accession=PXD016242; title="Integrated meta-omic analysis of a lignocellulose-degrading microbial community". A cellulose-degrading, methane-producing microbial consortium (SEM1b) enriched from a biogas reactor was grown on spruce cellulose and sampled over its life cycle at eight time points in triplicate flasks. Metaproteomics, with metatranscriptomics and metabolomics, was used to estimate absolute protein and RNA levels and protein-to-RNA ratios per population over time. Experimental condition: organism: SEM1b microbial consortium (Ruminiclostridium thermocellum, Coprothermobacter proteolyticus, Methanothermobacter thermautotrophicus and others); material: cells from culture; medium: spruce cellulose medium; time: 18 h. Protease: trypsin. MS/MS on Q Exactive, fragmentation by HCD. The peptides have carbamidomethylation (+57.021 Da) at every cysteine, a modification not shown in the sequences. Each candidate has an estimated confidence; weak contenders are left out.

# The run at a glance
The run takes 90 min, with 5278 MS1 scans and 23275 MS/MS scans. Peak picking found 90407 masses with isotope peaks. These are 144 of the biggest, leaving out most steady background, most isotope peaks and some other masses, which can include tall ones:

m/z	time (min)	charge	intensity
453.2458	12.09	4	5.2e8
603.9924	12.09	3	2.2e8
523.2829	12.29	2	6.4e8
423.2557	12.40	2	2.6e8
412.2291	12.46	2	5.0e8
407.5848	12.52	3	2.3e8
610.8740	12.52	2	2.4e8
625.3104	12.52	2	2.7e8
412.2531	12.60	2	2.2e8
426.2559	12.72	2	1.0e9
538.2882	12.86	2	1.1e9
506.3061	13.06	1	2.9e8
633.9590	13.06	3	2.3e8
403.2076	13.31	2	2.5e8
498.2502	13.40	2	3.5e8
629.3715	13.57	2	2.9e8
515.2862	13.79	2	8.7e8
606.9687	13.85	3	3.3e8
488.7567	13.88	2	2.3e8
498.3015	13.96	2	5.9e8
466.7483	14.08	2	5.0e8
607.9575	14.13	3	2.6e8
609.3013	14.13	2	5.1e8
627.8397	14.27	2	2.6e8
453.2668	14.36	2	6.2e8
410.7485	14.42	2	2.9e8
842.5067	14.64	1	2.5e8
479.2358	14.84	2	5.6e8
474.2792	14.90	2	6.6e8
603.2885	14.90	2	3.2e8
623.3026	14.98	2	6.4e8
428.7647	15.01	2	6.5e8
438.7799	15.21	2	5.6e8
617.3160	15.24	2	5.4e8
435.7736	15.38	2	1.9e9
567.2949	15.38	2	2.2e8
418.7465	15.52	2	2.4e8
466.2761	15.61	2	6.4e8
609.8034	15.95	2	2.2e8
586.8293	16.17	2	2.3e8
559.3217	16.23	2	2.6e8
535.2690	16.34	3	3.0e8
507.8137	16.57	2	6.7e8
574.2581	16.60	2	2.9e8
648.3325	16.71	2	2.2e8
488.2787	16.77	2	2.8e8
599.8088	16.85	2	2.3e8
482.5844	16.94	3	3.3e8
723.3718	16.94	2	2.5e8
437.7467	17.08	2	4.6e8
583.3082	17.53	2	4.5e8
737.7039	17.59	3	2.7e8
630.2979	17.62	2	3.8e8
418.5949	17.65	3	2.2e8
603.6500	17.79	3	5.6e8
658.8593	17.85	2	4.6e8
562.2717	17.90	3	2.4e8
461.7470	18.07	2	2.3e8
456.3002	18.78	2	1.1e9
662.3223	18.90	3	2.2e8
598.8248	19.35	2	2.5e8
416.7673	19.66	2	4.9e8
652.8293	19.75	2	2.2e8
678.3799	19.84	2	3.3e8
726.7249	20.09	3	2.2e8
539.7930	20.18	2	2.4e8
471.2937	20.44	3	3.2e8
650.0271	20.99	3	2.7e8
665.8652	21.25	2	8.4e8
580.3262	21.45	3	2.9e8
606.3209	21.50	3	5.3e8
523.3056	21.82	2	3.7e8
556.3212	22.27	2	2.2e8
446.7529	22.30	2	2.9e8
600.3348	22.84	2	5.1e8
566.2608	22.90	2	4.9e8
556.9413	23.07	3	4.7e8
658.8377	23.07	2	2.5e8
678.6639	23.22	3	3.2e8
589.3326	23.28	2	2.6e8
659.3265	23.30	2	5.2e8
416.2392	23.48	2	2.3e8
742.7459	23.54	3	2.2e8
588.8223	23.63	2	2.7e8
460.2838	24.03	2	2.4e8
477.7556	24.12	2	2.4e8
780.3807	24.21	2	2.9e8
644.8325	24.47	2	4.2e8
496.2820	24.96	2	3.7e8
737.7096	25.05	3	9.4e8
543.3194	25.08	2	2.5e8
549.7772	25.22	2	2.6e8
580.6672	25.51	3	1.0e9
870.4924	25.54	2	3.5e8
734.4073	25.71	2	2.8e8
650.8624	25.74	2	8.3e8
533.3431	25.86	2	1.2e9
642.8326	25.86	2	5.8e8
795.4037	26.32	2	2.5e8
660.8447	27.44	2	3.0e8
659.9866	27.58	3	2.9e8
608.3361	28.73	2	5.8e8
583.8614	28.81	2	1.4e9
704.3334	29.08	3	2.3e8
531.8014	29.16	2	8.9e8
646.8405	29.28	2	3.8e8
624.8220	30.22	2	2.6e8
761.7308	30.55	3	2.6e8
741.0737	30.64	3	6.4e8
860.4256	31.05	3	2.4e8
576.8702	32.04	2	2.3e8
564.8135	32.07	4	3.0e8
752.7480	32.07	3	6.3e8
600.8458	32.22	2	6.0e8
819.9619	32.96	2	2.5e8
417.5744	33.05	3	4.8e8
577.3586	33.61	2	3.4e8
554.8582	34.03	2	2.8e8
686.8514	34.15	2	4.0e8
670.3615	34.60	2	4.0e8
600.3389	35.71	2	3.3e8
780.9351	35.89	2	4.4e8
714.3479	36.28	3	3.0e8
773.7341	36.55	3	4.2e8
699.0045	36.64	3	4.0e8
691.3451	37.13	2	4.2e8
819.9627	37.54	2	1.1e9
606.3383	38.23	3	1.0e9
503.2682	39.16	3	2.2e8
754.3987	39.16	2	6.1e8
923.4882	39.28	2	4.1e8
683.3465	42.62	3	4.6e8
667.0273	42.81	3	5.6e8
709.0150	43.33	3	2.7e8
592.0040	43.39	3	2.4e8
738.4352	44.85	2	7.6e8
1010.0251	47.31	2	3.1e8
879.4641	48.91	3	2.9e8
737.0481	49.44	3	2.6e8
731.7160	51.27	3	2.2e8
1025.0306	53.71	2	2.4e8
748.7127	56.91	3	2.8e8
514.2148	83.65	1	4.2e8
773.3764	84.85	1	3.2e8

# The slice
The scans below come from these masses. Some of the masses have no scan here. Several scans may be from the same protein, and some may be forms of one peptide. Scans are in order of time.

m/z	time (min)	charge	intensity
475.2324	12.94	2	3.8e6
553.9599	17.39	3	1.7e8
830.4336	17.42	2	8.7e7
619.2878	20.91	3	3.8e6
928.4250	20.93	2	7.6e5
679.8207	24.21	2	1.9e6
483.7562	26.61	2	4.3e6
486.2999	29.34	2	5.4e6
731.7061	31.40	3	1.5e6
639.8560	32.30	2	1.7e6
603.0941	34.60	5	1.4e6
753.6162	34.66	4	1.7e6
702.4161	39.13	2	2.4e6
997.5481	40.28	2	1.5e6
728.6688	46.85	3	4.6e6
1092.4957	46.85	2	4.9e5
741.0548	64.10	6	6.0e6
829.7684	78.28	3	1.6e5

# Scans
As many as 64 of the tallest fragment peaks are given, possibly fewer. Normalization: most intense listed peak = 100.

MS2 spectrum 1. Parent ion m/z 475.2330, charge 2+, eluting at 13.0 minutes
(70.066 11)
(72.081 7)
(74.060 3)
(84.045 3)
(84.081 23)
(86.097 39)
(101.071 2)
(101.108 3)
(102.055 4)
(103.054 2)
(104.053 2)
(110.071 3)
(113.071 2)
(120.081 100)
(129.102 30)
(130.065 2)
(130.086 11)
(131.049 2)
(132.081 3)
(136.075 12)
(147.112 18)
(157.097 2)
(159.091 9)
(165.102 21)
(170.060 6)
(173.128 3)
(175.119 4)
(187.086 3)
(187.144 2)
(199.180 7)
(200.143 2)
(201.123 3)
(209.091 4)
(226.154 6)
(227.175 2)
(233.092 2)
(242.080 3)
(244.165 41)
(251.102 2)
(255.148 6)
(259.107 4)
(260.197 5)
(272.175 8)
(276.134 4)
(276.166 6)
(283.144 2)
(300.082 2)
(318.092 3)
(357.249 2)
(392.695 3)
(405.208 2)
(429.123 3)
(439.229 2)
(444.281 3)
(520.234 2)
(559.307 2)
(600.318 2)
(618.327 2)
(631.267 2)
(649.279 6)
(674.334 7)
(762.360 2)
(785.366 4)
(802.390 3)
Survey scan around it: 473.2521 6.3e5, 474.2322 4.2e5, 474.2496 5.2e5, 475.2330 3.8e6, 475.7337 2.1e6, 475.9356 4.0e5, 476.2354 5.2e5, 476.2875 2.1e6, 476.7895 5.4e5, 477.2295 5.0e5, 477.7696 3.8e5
Ion assignments:
* 120.081 = imm(F)
* 244.165 = y2
* 86.097 = imm(L/I)
* 129.102 = y1-H2O
* 84.081 = imm(K-NH3)
* 147.112 = y1
* 70.066 = imm(P)
* 130.086 = y1-NH3
* 674.334 = y6
* 226.154 = y2-H2O
* 259.107 = b2-NH3
* 276.134 = b2
* 785.366 = y7-NH3
* 84.045 = imm(Q-NH3)
* 444.281 = y4
* 802.390 = y7
* 318.092 = internal DDS
* 392.695 = y7-H2O^2
* 101.108 = imm(K)
* 173.128 = internal SL-CO
* 201.123 = internal SL
* 101.071 = imm(Q)
* 300.082 = internal DDS-H2O
* 559.307 = y5
* 357.249 = y3
Proposed sequence: FQDDSLPK
Reliability: 99%
Protein: N(4)-bis(aminopropyl)spermidine synthase (bpsA, B5Y8E1, Coprothermobacter proteolyticus)

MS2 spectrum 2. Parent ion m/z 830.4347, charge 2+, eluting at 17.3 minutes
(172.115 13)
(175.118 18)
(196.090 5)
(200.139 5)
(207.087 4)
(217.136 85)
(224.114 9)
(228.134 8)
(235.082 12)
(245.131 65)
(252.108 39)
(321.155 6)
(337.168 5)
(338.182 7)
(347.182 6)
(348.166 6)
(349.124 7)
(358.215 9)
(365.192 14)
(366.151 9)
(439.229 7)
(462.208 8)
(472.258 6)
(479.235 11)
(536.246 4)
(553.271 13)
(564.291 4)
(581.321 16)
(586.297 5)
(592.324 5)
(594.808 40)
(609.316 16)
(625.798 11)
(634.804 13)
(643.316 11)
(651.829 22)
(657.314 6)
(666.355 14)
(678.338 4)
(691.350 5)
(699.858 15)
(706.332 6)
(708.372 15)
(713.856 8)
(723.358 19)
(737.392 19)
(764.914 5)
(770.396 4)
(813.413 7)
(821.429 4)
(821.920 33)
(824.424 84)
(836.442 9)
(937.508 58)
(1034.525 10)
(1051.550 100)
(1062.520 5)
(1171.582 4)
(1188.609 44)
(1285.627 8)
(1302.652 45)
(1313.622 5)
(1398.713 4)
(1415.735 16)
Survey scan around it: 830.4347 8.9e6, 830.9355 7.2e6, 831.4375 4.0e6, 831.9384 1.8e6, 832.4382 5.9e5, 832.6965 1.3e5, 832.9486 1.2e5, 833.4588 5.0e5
Ion assignments:
* 1051.550 = y9
* 217.136 = a2
* 824.424 = y7
* 245.131 = b2
* 937.508 = y8
* 1302.652 = y11
* 1188.609 = y10
* 594.808 = y10^2
* 252.108 = internal NH
* 821.920 = parent-NH3^2
* 651.829 = y11^2
* 723.358 = b6
* 737.392 = y6
* 175.118 = y1
* 609.316 = b5
* 1415.735 = y12
* 581.321 = a5
* 708.372 = y12^2
* 699.858 = y12-NH3^2
* 365.192 = internal INH
* 666.355 = y5
* 553.271 = y4
* 479.235 = internal INHN
* 643.316 = y11-NH3^2
* 1034.525 = y9-NH3
* 836.442 = b7
* 358.215 = b3
* 366.151 = internal NHN
* 224.114 = internal NH-CO
* 228.134 = internal IN
* 1285.627 = y11-NH3
* 439.229 = y3
* 338.182 = y2
* 706.332 = b6-NH3
* 472.258 = b4
* 321.155 = y2-NH3
* 764.914 = y13^2
* 586.297 = y10-NH3^2
* 200.139 = internal IN-CO
* 536.246 = y4-NH3
* 821.429 = parent-H2O^2
* 1171.582 = y10-NH3
* 1398.713 = y12-NH3
Proposed sequence: MIINHNISALNTYR
Reliability: 99%
Protein: Flagellin (fla, L7VMT1, Thermoclostridium stercorarium)

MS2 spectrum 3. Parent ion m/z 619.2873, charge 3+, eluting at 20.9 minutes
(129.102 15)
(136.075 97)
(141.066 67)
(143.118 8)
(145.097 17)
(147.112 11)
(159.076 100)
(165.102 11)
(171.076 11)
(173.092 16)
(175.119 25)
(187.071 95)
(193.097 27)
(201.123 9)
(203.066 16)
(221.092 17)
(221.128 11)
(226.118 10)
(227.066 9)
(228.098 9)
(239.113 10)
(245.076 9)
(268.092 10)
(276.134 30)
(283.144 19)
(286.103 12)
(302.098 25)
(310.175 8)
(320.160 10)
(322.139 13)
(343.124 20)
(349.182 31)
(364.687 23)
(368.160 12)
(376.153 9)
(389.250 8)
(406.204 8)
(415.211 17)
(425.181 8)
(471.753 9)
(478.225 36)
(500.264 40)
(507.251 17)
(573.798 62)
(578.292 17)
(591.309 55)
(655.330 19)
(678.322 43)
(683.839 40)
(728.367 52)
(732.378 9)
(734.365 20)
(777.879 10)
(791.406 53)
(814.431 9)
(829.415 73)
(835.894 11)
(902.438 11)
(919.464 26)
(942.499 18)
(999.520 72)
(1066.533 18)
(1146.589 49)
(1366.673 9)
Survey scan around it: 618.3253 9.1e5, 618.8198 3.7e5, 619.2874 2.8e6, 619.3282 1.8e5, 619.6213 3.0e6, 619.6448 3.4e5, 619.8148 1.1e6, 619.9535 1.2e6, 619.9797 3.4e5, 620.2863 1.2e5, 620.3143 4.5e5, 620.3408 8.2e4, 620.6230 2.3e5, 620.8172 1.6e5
Ion assignments:
* 159.076 = a2
* 136.075 = imm(Y)
* 187.071 = b2
* 829.415 = y7
* 999.520 = y9
* 573.798 = y10^2
* 591.309 = y5
* 728.367 = y6
* 1146.589 = y10
* 500.264 = y9^2
* 683.839 = y12^2
* 478.225 = y4
* 349.182 = y3
* 193.097 = internal GY-CO
* 302.098 = b3
* 175.119 = y1
* 364.687 = y6^2
* 734.365 = y13^2
* 655.330 = y11^2
* 942.499 = y8
* 415.211 = y7^2
* 221.092 = internal GY
* 203.066 = internal DS
* 322.139 = internal TGY
* 368.160 = internal GYF
* 777.879 = y14^2
* 239.113 = internal TH
* 471.753 = y8^2
* 1366.673 = y12
* 227.066 = internal ED-H2O
* 245.076 = internal ED
* 406.204 = y7-H2O^2
* 425.181 = internal GYFG
Proposed sequence: GEDSTGYFGLTHLESSR
Reliability: 99%
Protein: N(4)-bis(aminopropyl)spermidine synthase (bpsA, B5Y8E1, Coprothermobacter proteolyticus)

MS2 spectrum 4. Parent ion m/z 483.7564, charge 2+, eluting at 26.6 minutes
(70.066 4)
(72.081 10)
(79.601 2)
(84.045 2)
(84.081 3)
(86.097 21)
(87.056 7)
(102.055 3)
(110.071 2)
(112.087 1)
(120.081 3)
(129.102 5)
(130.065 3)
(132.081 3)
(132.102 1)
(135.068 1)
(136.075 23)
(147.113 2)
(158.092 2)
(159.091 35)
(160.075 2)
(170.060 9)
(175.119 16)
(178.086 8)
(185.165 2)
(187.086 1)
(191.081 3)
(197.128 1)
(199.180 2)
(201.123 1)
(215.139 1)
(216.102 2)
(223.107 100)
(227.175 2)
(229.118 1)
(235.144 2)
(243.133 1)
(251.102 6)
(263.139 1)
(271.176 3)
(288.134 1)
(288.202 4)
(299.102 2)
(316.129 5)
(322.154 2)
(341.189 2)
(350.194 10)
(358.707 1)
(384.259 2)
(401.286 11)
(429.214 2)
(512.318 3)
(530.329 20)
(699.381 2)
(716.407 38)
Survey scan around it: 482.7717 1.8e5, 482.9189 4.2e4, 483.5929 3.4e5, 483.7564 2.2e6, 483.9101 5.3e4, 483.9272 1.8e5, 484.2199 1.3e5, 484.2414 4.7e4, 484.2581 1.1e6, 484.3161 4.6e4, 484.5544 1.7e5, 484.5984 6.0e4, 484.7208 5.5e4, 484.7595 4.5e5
Ion assignments:
* 223.107 = a2
* 716.407 = y5
* 159.091 = imm(W)
* 136.075 = imm(Y)
* 86.097 = imm(L/I)
* 530.329 = y4
* 175.119 = y1
* 401.286 = y3
* 350.194 = y5-NH3^2
* 251.102 = b2
* 316.129 = internal WE
* 288.202 = y2
* 102.055 = imm(E)
* 271.176 = y2-NH3
* 512.318 = y4-H2O
* 84.045 = imm(E-H2O)
* 227.175 = internal LI
* 429.214 = internal WEL
* 158.092 = y1-NH3
* 199.180 = internal LI-CO
* 384.259 = y3-NH3
* 699.381 = y5-NH3
* 358.707 = y5^2
* 288.134 = internal WE-CO
* 243.133 = internal EL
* 112.087 = imm(R-NH3)
* 215.139 = internal EL-CO
Proposed sequence: SYWELIR
Reliability: 99%
Protein: N(4)-bis(aminopropyl)spermidine synthase (bpsA, B5Y8E1, Coprothermobacter proteolyticus)

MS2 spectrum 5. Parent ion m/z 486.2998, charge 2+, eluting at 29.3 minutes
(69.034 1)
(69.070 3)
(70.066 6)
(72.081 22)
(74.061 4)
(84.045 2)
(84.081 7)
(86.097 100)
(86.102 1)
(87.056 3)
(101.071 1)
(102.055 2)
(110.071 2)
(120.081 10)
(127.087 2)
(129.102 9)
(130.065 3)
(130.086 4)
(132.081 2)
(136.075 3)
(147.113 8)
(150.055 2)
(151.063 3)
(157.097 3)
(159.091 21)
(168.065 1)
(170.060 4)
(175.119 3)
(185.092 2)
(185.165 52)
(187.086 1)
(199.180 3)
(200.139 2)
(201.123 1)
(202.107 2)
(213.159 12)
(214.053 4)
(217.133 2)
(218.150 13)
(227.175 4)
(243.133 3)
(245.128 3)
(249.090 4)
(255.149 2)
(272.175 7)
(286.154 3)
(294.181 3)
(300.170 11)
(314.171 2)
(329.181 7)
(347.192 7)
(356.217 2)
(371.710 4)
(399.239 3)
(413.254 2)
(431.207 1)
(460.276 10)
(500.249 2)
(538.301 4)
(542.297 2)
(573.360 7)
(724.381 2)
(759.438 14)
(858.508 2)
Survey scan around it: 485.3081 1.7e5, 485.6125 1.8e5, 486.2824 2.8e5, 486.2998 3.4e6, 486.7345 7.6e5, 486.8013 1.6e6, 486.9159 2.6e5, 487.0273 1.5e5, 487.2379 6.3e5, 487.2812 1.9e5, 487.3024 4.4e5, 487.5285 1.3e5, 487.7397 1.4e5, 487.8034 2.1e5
Ion assignments:
* 86.097 = imm(L/I)
* 185.165 = a2
* 72.081 = imm(V)
* 159.091 = imm(W)
* 759.438 = y6
* 218.150 = y2
* 213.159 = b2
* 300.170 = internal WL
* 460.276 = y4
* 129.102 = y1-H2O
* 147.113 = y1
* 272.175 = internal WL-CO
* 347.192 = y3
* 329.181 = y3-H2O
* 573.360 = y5
* 84.081 = imm(K-NH3)
* 130.086 = y1-NH3
* 371.710 = y6-NH3^2
* 227.175 = internal LI
* 199.180 = internal LI-CO
* 286.154 = internal VW
* 399.239 = b3
* 243.133 = internal IE
* 413.254 = internal WLI
* 356.217 = internal LIE
* 84.045 = imm(E-H2O)
* 858.508 = y7
* 542.297 = internal WLIE
* 314.171 = internal IEA
* 102.055 = imm(E)
* 200.139 = y2-H2O
* 201.123 = y2-NH3
Proposed sequence: IVWLIEAK
Reliability: 99%
Protein: Coenzyme A biosynthesis bifunctional protein CoaBC (coaBC, B5Y9P4, Coprothermobacter proteolyticus)

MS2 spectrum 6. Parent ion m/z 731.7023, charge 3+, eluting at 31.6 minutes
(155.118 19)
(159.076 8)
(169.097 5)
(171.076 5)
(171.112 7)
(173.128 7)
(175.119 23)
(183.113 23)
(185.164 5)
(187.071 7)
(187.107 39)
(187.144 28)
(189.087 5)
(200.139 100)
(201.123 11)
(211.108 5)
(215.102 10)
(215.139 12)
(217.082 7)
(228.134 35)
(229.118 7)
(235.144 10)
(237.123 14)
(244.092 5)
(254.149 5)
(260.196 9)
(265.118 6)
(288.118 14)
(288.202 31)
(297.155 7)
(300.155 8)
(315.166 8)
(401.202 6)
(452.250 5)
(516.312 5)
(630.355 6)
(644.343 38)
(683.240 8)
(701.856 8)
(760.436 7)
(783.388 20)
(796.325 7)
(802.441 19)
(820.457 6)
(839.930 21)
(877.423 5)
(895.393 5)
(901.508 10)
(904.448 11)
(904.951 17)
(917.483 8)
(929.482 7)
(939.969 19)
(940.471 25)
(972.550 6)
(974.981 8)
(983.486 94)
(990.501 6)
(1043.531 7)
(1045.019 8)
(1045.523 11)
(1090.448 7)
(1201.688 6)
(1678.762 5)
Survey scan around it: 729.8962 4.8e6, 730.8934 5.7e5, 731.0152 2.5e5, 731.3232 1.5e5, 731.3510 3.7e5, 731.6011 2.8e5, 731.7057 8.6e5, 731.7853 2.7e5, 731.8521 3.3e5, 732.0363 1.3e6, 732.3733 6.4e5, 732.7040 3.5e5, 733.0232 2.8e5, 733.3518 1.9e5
Ion assignments:
* 200.139 = a2
* 983.486 = y16^2
* 187.107 = internal DV-CO
* 644.343 = y10^2
* 228.134 = b2
* 288.202 = y2
* 940.471 = y15^2+i
* 183.113 = internal IS-H2O
* 175.119 = y1
* 839.930 = y13^2
* 783.388 = y12^2
* 939.969 = y15^2
* 904.951 = y14^2+i
* 288.118 = internal SAE
* 904.448 = y14^2
* 201.123 = internal IS
* 215.102 = internal DV
* 315.166 = b3
* 159.076 = internal SA
* 701.856 = y11^2
* 974.981 = y16-NH3^2
* 929.482 = y7-NH3
* 173.128 = internal IS-CO
* 297.155 = b3-H2O
* 1043.531 = y8-NH3
* 401.202 = internal ISAE
* 211.108 = b2-NH3
Proposed sequence: NISAELYDVQNPFREELR
Reliability: 99%
Protein: N(4)-bis(aminopropyl)spermidine synthase (bpsA, B5Y8E1, Coprothermobacter proteolyticus)

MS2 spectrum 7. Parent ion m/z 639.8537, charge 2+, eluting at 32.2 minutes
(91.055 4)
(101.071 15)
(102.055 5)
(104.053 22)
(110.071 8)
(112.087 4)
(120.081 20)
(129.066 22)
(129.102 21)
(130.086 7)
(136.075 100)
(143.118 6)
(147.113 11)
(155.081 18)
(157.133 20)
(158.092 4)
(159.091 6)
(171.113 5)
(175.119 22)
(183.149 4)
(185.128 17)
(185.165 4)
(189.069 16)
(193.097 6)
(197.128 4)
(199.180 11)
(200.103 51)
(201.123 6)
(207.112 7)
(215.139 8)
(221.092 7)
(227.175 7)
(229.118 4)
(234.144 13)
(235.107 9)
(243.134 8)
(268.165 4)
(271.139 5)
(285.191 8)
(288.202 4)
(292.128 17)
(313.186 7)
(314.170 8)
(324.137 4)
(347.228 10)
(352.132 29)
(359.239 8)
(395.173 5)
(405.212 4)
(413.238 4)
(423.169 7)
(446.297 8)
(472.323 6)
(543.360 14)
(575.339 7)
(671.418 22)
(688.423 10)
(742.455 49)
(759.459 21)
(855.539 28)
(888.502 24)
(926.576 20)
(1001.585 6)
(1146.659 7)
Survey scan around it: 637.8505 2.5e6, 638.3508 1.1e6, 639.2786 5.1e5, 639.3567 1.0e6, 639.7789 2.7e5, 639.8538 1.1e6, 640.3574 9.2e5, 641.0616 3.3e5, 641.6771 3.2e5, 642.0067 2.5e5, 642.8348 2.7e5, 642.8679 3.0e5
Ion assignments:
* 136.075 = imm(Y)
* 200.103 = internal AQ
* 742.455 = y7
* 352.132 = b3
* 855.539 = y8
* 175.119 = y1
* 671.418 = y6
* 104.053 = imm(M)
* 926.576 = y9
* 157.133 = internal AL-CO
* 292.128 = internal GYA
* 185.128 = internal AL
* 189.069 = b2
* 101.071 = imm(Q)
* 543.360 = y5
* 235.107 = internal YA
* 359.239 = y3
* 423.169 = b4
* 313.186 = internal LAQ
* 221.092 = internal GY
* 207.112 = internal YA-CO
* 1146.659 = y11
* 472.323 = y4
* 193.097 = internal GY-CO
* 395.173 = a4
* 271.139 = internal AQA
* 112.087 = imm(R-NH3)
* 288.202 = y2
* 405.212 = internal GYAL
* 324.137 = a3
* 158.092 = y1-NH3
Proposed sequence: MGYALAQALALR with an M+1 precursor
Reliability: 99%
Protein: Coenzyme A biosynthesis bifunctional protein CoaBC (coaBC, B5Y9P4, Coprothermobacter proteolyticus)

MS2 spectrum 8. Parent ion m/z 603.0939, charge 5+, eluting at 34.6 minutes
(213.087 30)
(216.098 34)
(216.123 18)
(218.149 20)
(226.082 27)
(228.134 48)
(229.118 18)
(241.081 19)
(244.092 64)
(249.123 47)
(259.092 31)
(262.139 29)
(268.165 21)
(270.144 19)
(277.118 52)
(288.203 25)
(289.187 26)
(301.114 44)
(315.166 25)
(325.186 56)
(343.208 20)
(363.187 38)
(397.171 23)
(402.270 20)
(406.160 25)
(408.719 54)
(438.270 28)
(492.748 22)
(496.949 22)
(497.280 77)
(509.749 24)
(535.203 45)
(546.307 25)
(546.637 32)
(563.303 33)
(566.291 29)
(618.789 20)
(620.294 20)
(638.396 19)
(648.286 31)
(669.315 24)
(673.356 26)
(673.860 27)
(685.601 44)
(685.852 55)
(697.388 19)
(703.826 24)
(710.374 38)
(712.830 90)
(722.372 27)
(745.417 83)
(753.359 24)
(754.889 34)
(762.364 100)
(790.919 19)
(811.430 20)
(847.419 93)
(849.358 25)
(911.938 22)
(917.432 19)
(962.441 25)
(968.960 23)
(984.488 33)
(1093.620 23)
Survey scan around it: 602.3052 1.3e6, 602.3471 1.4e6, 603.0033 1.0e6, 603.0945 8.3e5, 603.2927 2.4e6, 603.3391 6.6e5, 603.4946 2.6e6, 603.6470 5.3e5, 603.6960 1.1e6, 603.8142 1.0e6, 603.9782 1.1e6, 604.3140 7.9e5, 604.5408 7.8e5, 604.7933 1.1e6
Ion assignments:
* 762.364 = y13^2
* 712.830 = y12^2
* 244.092 = internal NE
* 277.118 = b2
* 228.134 = internal NL
* 249.123 = a2
* 535.203 = b4
* 301.114 = internal NEG
* 710.374 = y6
* 363.187 = y3
* 216.098 = internal NE-CO
* 984.488 = y8
* 563.303 = y5
* 648.286 = b5
* 259.092 = internal EE
* 262.139 = y2
* 226.082 = internal NE-H2O
* 315.166 = internal LSN
* 406.160 = b3
* 962.441 = b8
* 849.358 = b7
* 669.315 = y11^2
* 703.826 = y12-H2O^2
* 753.359 = y13-H2O^2
* 968.960 = y17^2
* 911.938 = y16^2
* 492.748 = y8^2
* 620.294 = a5
* 618.789 = y10^2
* 241.081 = internal EE-H2O
* 917.432 = b24^3
Proposed sequence: FEEELSNLLNEGLVSTHDHHFSLTDK
Reliability: 99%
Protein: N(4)-bis(aminopropyl)spermidine synthase (bpsA, B5Y8E1, Coprothermobacter proteolyticus)

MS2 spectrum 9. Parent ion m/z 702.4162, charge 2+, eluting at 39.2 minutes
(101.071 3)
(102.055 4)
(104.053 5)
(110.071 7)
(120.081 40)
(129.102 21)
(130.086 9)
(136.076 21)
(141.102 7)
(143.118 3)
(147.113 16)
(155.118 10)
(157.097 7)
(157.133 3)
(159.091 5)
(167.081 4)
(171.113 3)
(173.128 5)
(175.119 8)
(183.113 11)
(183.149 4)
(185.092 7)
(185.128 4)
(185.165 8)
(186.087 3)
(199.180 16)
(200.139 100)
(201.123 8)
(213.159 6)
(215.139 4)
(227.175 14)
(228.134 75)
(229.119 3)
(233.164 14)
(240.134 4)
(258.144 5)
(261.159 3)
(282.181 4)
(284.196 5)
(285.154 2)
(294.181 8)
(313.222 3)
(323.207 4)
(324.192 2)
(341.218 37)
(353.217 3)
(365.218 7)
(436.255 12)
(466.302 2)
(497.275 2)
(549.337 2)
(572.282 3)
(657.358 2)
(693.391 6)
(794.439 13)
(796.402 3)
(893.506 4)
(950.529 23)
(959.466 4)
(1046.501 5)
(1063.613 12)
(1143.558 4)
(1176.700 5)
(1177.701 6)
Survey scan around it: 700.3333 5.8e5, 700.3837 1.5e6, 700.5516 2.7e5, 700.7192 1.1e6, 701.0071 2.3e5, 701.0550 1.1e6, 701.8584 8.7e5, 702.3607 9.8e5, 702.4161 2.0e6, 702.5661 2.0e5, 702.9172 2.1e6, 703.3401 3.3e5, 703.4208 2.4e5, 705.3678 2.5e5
Ion assignments:
* 200.139 = a2
* 228.134 = b2
* 120.081 = imm(F)
* 341.218 = b3
* 950.529 = y10
* 129.102 = y1-H2O
* 147.113 = y1
* 199.180 = internal IL-CO
* 227.175 = internal IL
* 794.439 = y8
* 436.255 = y4
* 1063.613 = y11
* 183.113 = internal VT-H2O
* 130.086 = y1-NH3
* 201.123 = internal VT
* 294.181 = y2
* 157.097 = internal GV
* 365.218 = y3
* 1177.701 = y12+i
* 693.391 = y7
* 258.144 = internal GVT
* 1176.700 = y12
* 173.128 = internal VT-CO
* 284.196 = internal LLG
* 185.128 = internal IA
* 240.134 = internal GVT-H2O
* 893.506 = y9
* 323.207 = b3-H2O
* 171.113 = internal LG
* 157.133 = internal IA-CO
* 313.222 = a3
* 143.118 = internal LG-CO
* 549.337 = y5
* 324.192 = b3-NH3
Proposed sequence: NILLGVTGSIAAFK
Reliability: 99%
Protein: Coenzyme A biosynthesis bifunctional protein CoaBC (coaBC, B5Y9P4, Coprothermobacter proteolyticus)

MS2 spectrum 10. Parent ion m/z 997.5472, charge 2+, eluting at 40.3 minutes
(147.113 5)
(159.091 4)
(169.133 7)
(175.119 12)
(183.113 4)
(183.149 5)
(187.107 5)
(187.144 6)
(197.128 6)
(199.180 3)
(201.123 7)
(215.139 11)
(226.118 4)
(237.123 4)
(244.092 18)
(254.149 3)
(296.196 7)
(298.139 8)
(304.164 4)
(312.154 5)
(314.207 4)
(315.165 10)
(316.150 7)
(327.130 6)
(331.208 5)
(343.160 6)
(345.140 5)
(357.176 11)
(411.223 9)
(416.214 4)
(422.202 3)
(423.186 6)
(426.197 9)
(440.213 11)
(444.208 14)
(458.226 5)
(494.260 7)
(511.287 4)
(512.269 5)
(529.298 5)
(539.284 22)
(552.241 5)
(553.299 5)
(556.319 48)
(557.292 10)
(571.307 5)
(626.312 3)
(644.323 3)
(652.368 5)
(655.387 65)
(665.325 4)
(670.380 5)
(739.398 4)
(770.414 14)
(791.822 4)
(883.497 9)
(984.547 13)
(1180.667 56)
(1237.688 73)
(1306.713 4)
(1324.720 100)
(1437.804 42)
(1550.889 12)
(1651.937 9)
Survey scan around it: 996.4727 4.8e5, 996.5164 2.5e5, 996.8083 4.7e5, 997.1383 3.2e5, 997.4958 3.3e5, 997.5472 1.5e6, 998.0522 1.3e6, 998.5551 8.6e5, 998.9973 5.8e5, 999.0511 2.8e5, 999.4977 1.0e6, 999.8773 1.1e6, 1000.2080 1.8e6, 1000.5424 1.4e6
Ion assignments:
* 1324.720 = y13
* 1237.688 = y12
* 655.387 = y6
* 1180.667 = y11
* 556.319 = y5
* 1437.804 = y14
* 539.284 = b6-H2O
* 244.092 = b3
* 444.208 = b5
* 770.414 = y7
* 984.547 = y9
* 1550.889 = y15
* 175.119 = y1
* 440.213 = internal DVPQ
* 215.139 = internal TL
* 557.292 = b6
* 315.165 = a4
* 883.497 = y8
* 426.197 = b5-H2O
* 1651.937 = y16
* 298.139 = internal DVT-H2O
* 316.150 = internal DVT
* 296.196 = internal VTL-H2O
* 201.123 = internal VT
* 169.133 = internal PV-CO
* 343.160 = b4
* 197.128 = internal PV
* 187.144 = internal TL-CO
* 529.298 = a6
* 312.154 = internal DVP
* 670.380 = b7
* 652.368 = b7-H2O
* 331.208 = y3
* 739.398 = b8-H2O
* 1306.713 = y13-H2O
* 183.113 = internal VT-H2O
* 416.214 = a5
* 226.118 = internal PQ
* 314.207 = internal VTL
* 254.149 = internal GPV
Proposed sequence: GADVTLLSGPVTLDVPQGVR
Reliability: 99%
Protein: Coenzyme A biosynthesis bifunctional protein CoaBC (coaBC, B5Y9P4, Coprothermobacter proteolyticus)

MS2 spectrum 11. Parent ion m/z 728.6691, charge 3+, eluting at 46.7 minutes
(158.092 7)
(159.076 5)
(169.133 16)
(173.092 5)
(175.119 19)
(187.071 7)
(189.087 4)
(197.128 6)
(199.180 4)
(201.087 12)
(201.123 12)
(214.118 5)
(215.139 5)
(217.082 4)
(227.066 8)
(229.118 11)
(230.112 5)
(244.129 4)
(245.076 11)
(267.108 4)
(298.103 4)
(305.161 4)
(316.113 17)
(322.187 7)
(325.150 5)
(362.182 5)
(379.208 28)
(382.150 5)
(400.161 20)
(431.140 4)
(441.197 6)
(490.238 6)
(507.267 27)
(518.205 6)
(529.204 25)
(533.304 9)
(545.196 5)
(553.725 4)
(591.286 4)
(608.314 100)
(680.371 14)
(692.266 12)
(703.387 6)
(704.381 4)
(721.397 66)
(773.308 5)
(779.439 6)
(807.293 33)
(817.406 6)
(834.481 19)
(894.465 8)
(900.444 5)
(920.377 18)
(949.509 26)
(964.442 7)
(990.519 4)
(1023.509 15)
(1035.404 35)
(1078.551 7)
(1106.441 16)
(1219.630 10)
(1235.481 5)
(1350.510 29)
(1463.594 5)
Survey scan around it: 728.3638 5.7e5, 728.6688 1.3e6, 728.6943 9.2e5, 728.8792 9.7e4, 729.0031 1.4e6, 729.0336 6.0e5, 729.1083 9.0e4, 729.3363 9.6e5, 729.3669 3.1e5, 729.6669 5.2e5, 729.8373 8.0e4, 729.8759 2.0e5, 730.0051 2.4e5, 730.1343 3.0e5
Ion assignments:
* 608.314 = y5
* 721.397 = y6
* 1035.404 = b8
* 807.293 = b6
* 1350.510 = b11
* 379.208 = y3
* 507.267 = y4
* 949.509 = y8
* 529.204 = b4
* 400.161 = b3
* 175.119 = y1
* 834.481 = y7
* 920.377 = b7
* 316.113 = internal DAE
* 1106.441 = b9
* 201.123 = internal DL-CO
* 692.266 = b5
* 201.087 = internal AE
* 229.118 = internal DL
* 245.076 = internal ED
* 227.066 = internal ED-H2O
* 1078.551 = y9
* 158.092 = y1-NH3
* 322.187 = y2
* 187.071 = internal DA
* 197.128 = internal LT-H2O
* 490.238 = y4-NH3
* 518.205 = b8^2
* 703.387 = y6-H2O
* 545.196 = internal HEYD
* 1235.481 = b10
* 382.150 = b3-H2O
* 362.182 = y3-NH3
* 230.112 = internal TQ
* 173.092 = internal AE-CO
* 159.076 = internal DA-CO
* 215.139 = internal LT
* 1463.594 = b12
* 267.108 = internal HE
* 431.140 = internal DAED
* 591.286 = y5-NH3
* 217.082 = internal ED-CO
* 305.161 = y2-NH3
* 553.725 = b9^2
* 298.103 = internal DAE-H2O
Proposed sequence: DFHEYDLDAEDLLTQGFR
Reliability: 99%
Protein: N(4)-bis(aminopropyl)spermidine synthase (bpsA, B5Y8E1, Coprothermobacter proteolyticus)

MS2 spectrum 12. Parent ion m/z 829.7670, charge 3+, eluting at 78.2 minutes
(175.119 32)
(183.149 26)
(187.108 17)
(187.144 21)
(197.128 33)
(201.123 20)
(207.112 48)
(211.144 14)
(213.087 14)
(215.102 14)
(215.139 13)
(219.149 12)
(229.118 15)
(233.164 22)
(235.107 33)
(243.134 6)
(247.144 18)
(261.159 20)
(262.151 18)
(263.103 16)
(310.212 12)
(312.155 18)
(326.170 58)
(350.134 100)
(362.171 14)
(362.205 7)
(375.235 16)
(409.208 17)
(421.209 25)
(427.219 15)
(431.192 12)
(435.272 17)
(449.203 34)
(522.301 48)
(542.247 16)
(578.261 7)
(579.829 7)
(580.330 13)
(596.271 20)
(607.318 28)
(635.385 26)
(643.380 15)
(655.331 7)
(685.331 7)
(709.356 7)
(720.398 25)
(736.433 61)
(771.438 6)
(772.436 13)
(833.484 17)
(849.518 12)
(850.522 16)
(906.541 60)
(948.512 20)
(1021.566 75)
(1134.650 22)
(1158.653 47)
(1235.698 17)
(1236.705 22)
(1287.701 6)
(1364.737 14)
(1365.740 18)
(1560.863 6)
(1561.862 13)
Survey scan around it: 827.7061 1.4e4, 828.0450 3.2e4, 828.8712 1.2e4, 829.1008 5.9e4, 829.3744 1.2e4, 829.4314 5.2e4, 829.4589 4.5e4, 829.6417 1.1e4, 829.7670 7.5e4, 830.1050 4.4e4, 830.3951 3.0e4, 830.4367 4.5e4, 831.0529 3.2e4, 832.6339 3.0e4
Ion assignments:
* 350.134 = b3
* 1021.566 = y9
* 736.433 = y6
* 906.541 = y8
* 326.170 = internal PVE
* 522.301 = y4
* 207.112 = a2
* 449.203 = b4
* 197.128 = internal PV
* 235.107 = b2
* 175.119 = y1
* 635.385 = y5
* 421.209 = a4
* 1236.705 = y11+i
* 1134.650 = y10
* 233.164 = internal FI-CO
* 187.144 = internal IT-CO
* 201.123 = internal LS
* 261.159 = internal FI
* 596.271 = b5
* 262.151 = y2
* 247.144 = internal VF
* 1365.740 = y12+i
* 312.155 = internal DPV
* 1235.698 = y11
* 187.108 = internal DV-CO
* 263.103 = internal FD
* 375.235 = y3
* 850.522 = y7+i
* 229.118 = internal VE
* 427.219 = internal ITDP
* 213.087 = internal DP
* 215.102 = internal DV
* 362.171 = internal FDV
* 1364.737 = y12
* 215.139 = internal IT
* 1561.862 = y14+i
* 431.192 = b4-H2O
* 219.149 = internal VF-CO
* 849.518 = y7
* 655.331 = internal PVETID
* 578.261 = b5-H2O
* 709.356 = b6
* 362.205 = internal FIT
* 1560.863 = y14
Proposed sequence: SFDVFITDPVETIDGITLFLSR with an M+2 precursor
Reliability: 99%
Protein: N(4)-bis(aminopropyl)spermidine synthase (bpsA, B5Y8E1, Coprothermobacter proteolyticus)

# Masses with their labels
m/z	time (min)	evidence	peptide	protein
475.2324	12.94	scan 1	FQDDSLPK	bpsA
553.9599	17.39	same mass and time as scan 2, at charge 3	MIINHNISALNTYR	fla
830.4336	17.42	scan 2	MIINHNISALNTYR	fla
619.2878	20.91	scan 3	GEDSTGYFGLTHLESSR	bpsA
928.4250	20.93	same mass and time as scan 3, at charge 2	GEDSTGYFGLTHLESSR	bpsA
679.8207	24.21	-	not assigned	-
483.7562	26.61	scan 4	SYWELIR	bpsA
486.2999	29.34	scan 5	IVWLIEAK	coaBC
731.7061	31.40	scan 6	NISAELYDVQNPFREELR	bpsA
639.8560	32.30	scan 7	MGYALAQALALR with an M+1 precursor	coaBC
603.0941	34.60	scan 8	FEEELSNLLNEGLVSTHDHHFSLTDK	bpsA
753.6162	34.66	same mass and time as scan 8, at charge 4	FEEELSNLLNEGLVSTHDHHFSLTDK	bpsA
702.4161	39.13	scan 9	NILLGVTGSIAAFK	coaBC
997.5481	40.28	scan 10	GADVTLLSGPVTLDVPQGVR	coaBC
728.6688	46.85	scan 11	DFHEYDLDAEDLLTQGFR	bpsA
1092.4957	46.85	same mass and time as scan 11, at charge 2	DFHEYDLDAEDLLTQGFR	bpsA
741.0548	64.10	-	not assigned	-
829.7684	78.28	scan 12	SFDVFITDPVETIDGITLFLSR with an M+2 precursor	bpsA

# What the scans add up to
- Scans 1, 3, 4, 6, 8, 11 and 12: 7 peptides of N(4)-bis(aminopropyl)spermidine synthase (bpsA, B5Y8E1, Coprothermobacter proteolyticus). These scans cover residues 18-58, 185-202, 204-225, 232-248 and 271-288 of its 344 residues.
- Scans 5, 7, 9 and 10: 4 peptides of Coenzyme A biosynthesis bifunctional protein CoaBC (coaBC, B5Y9P4, Coprothermobacter proteolyticus). These scans cover residues 12-25, 220-251 and 395-402 of its 407 residues.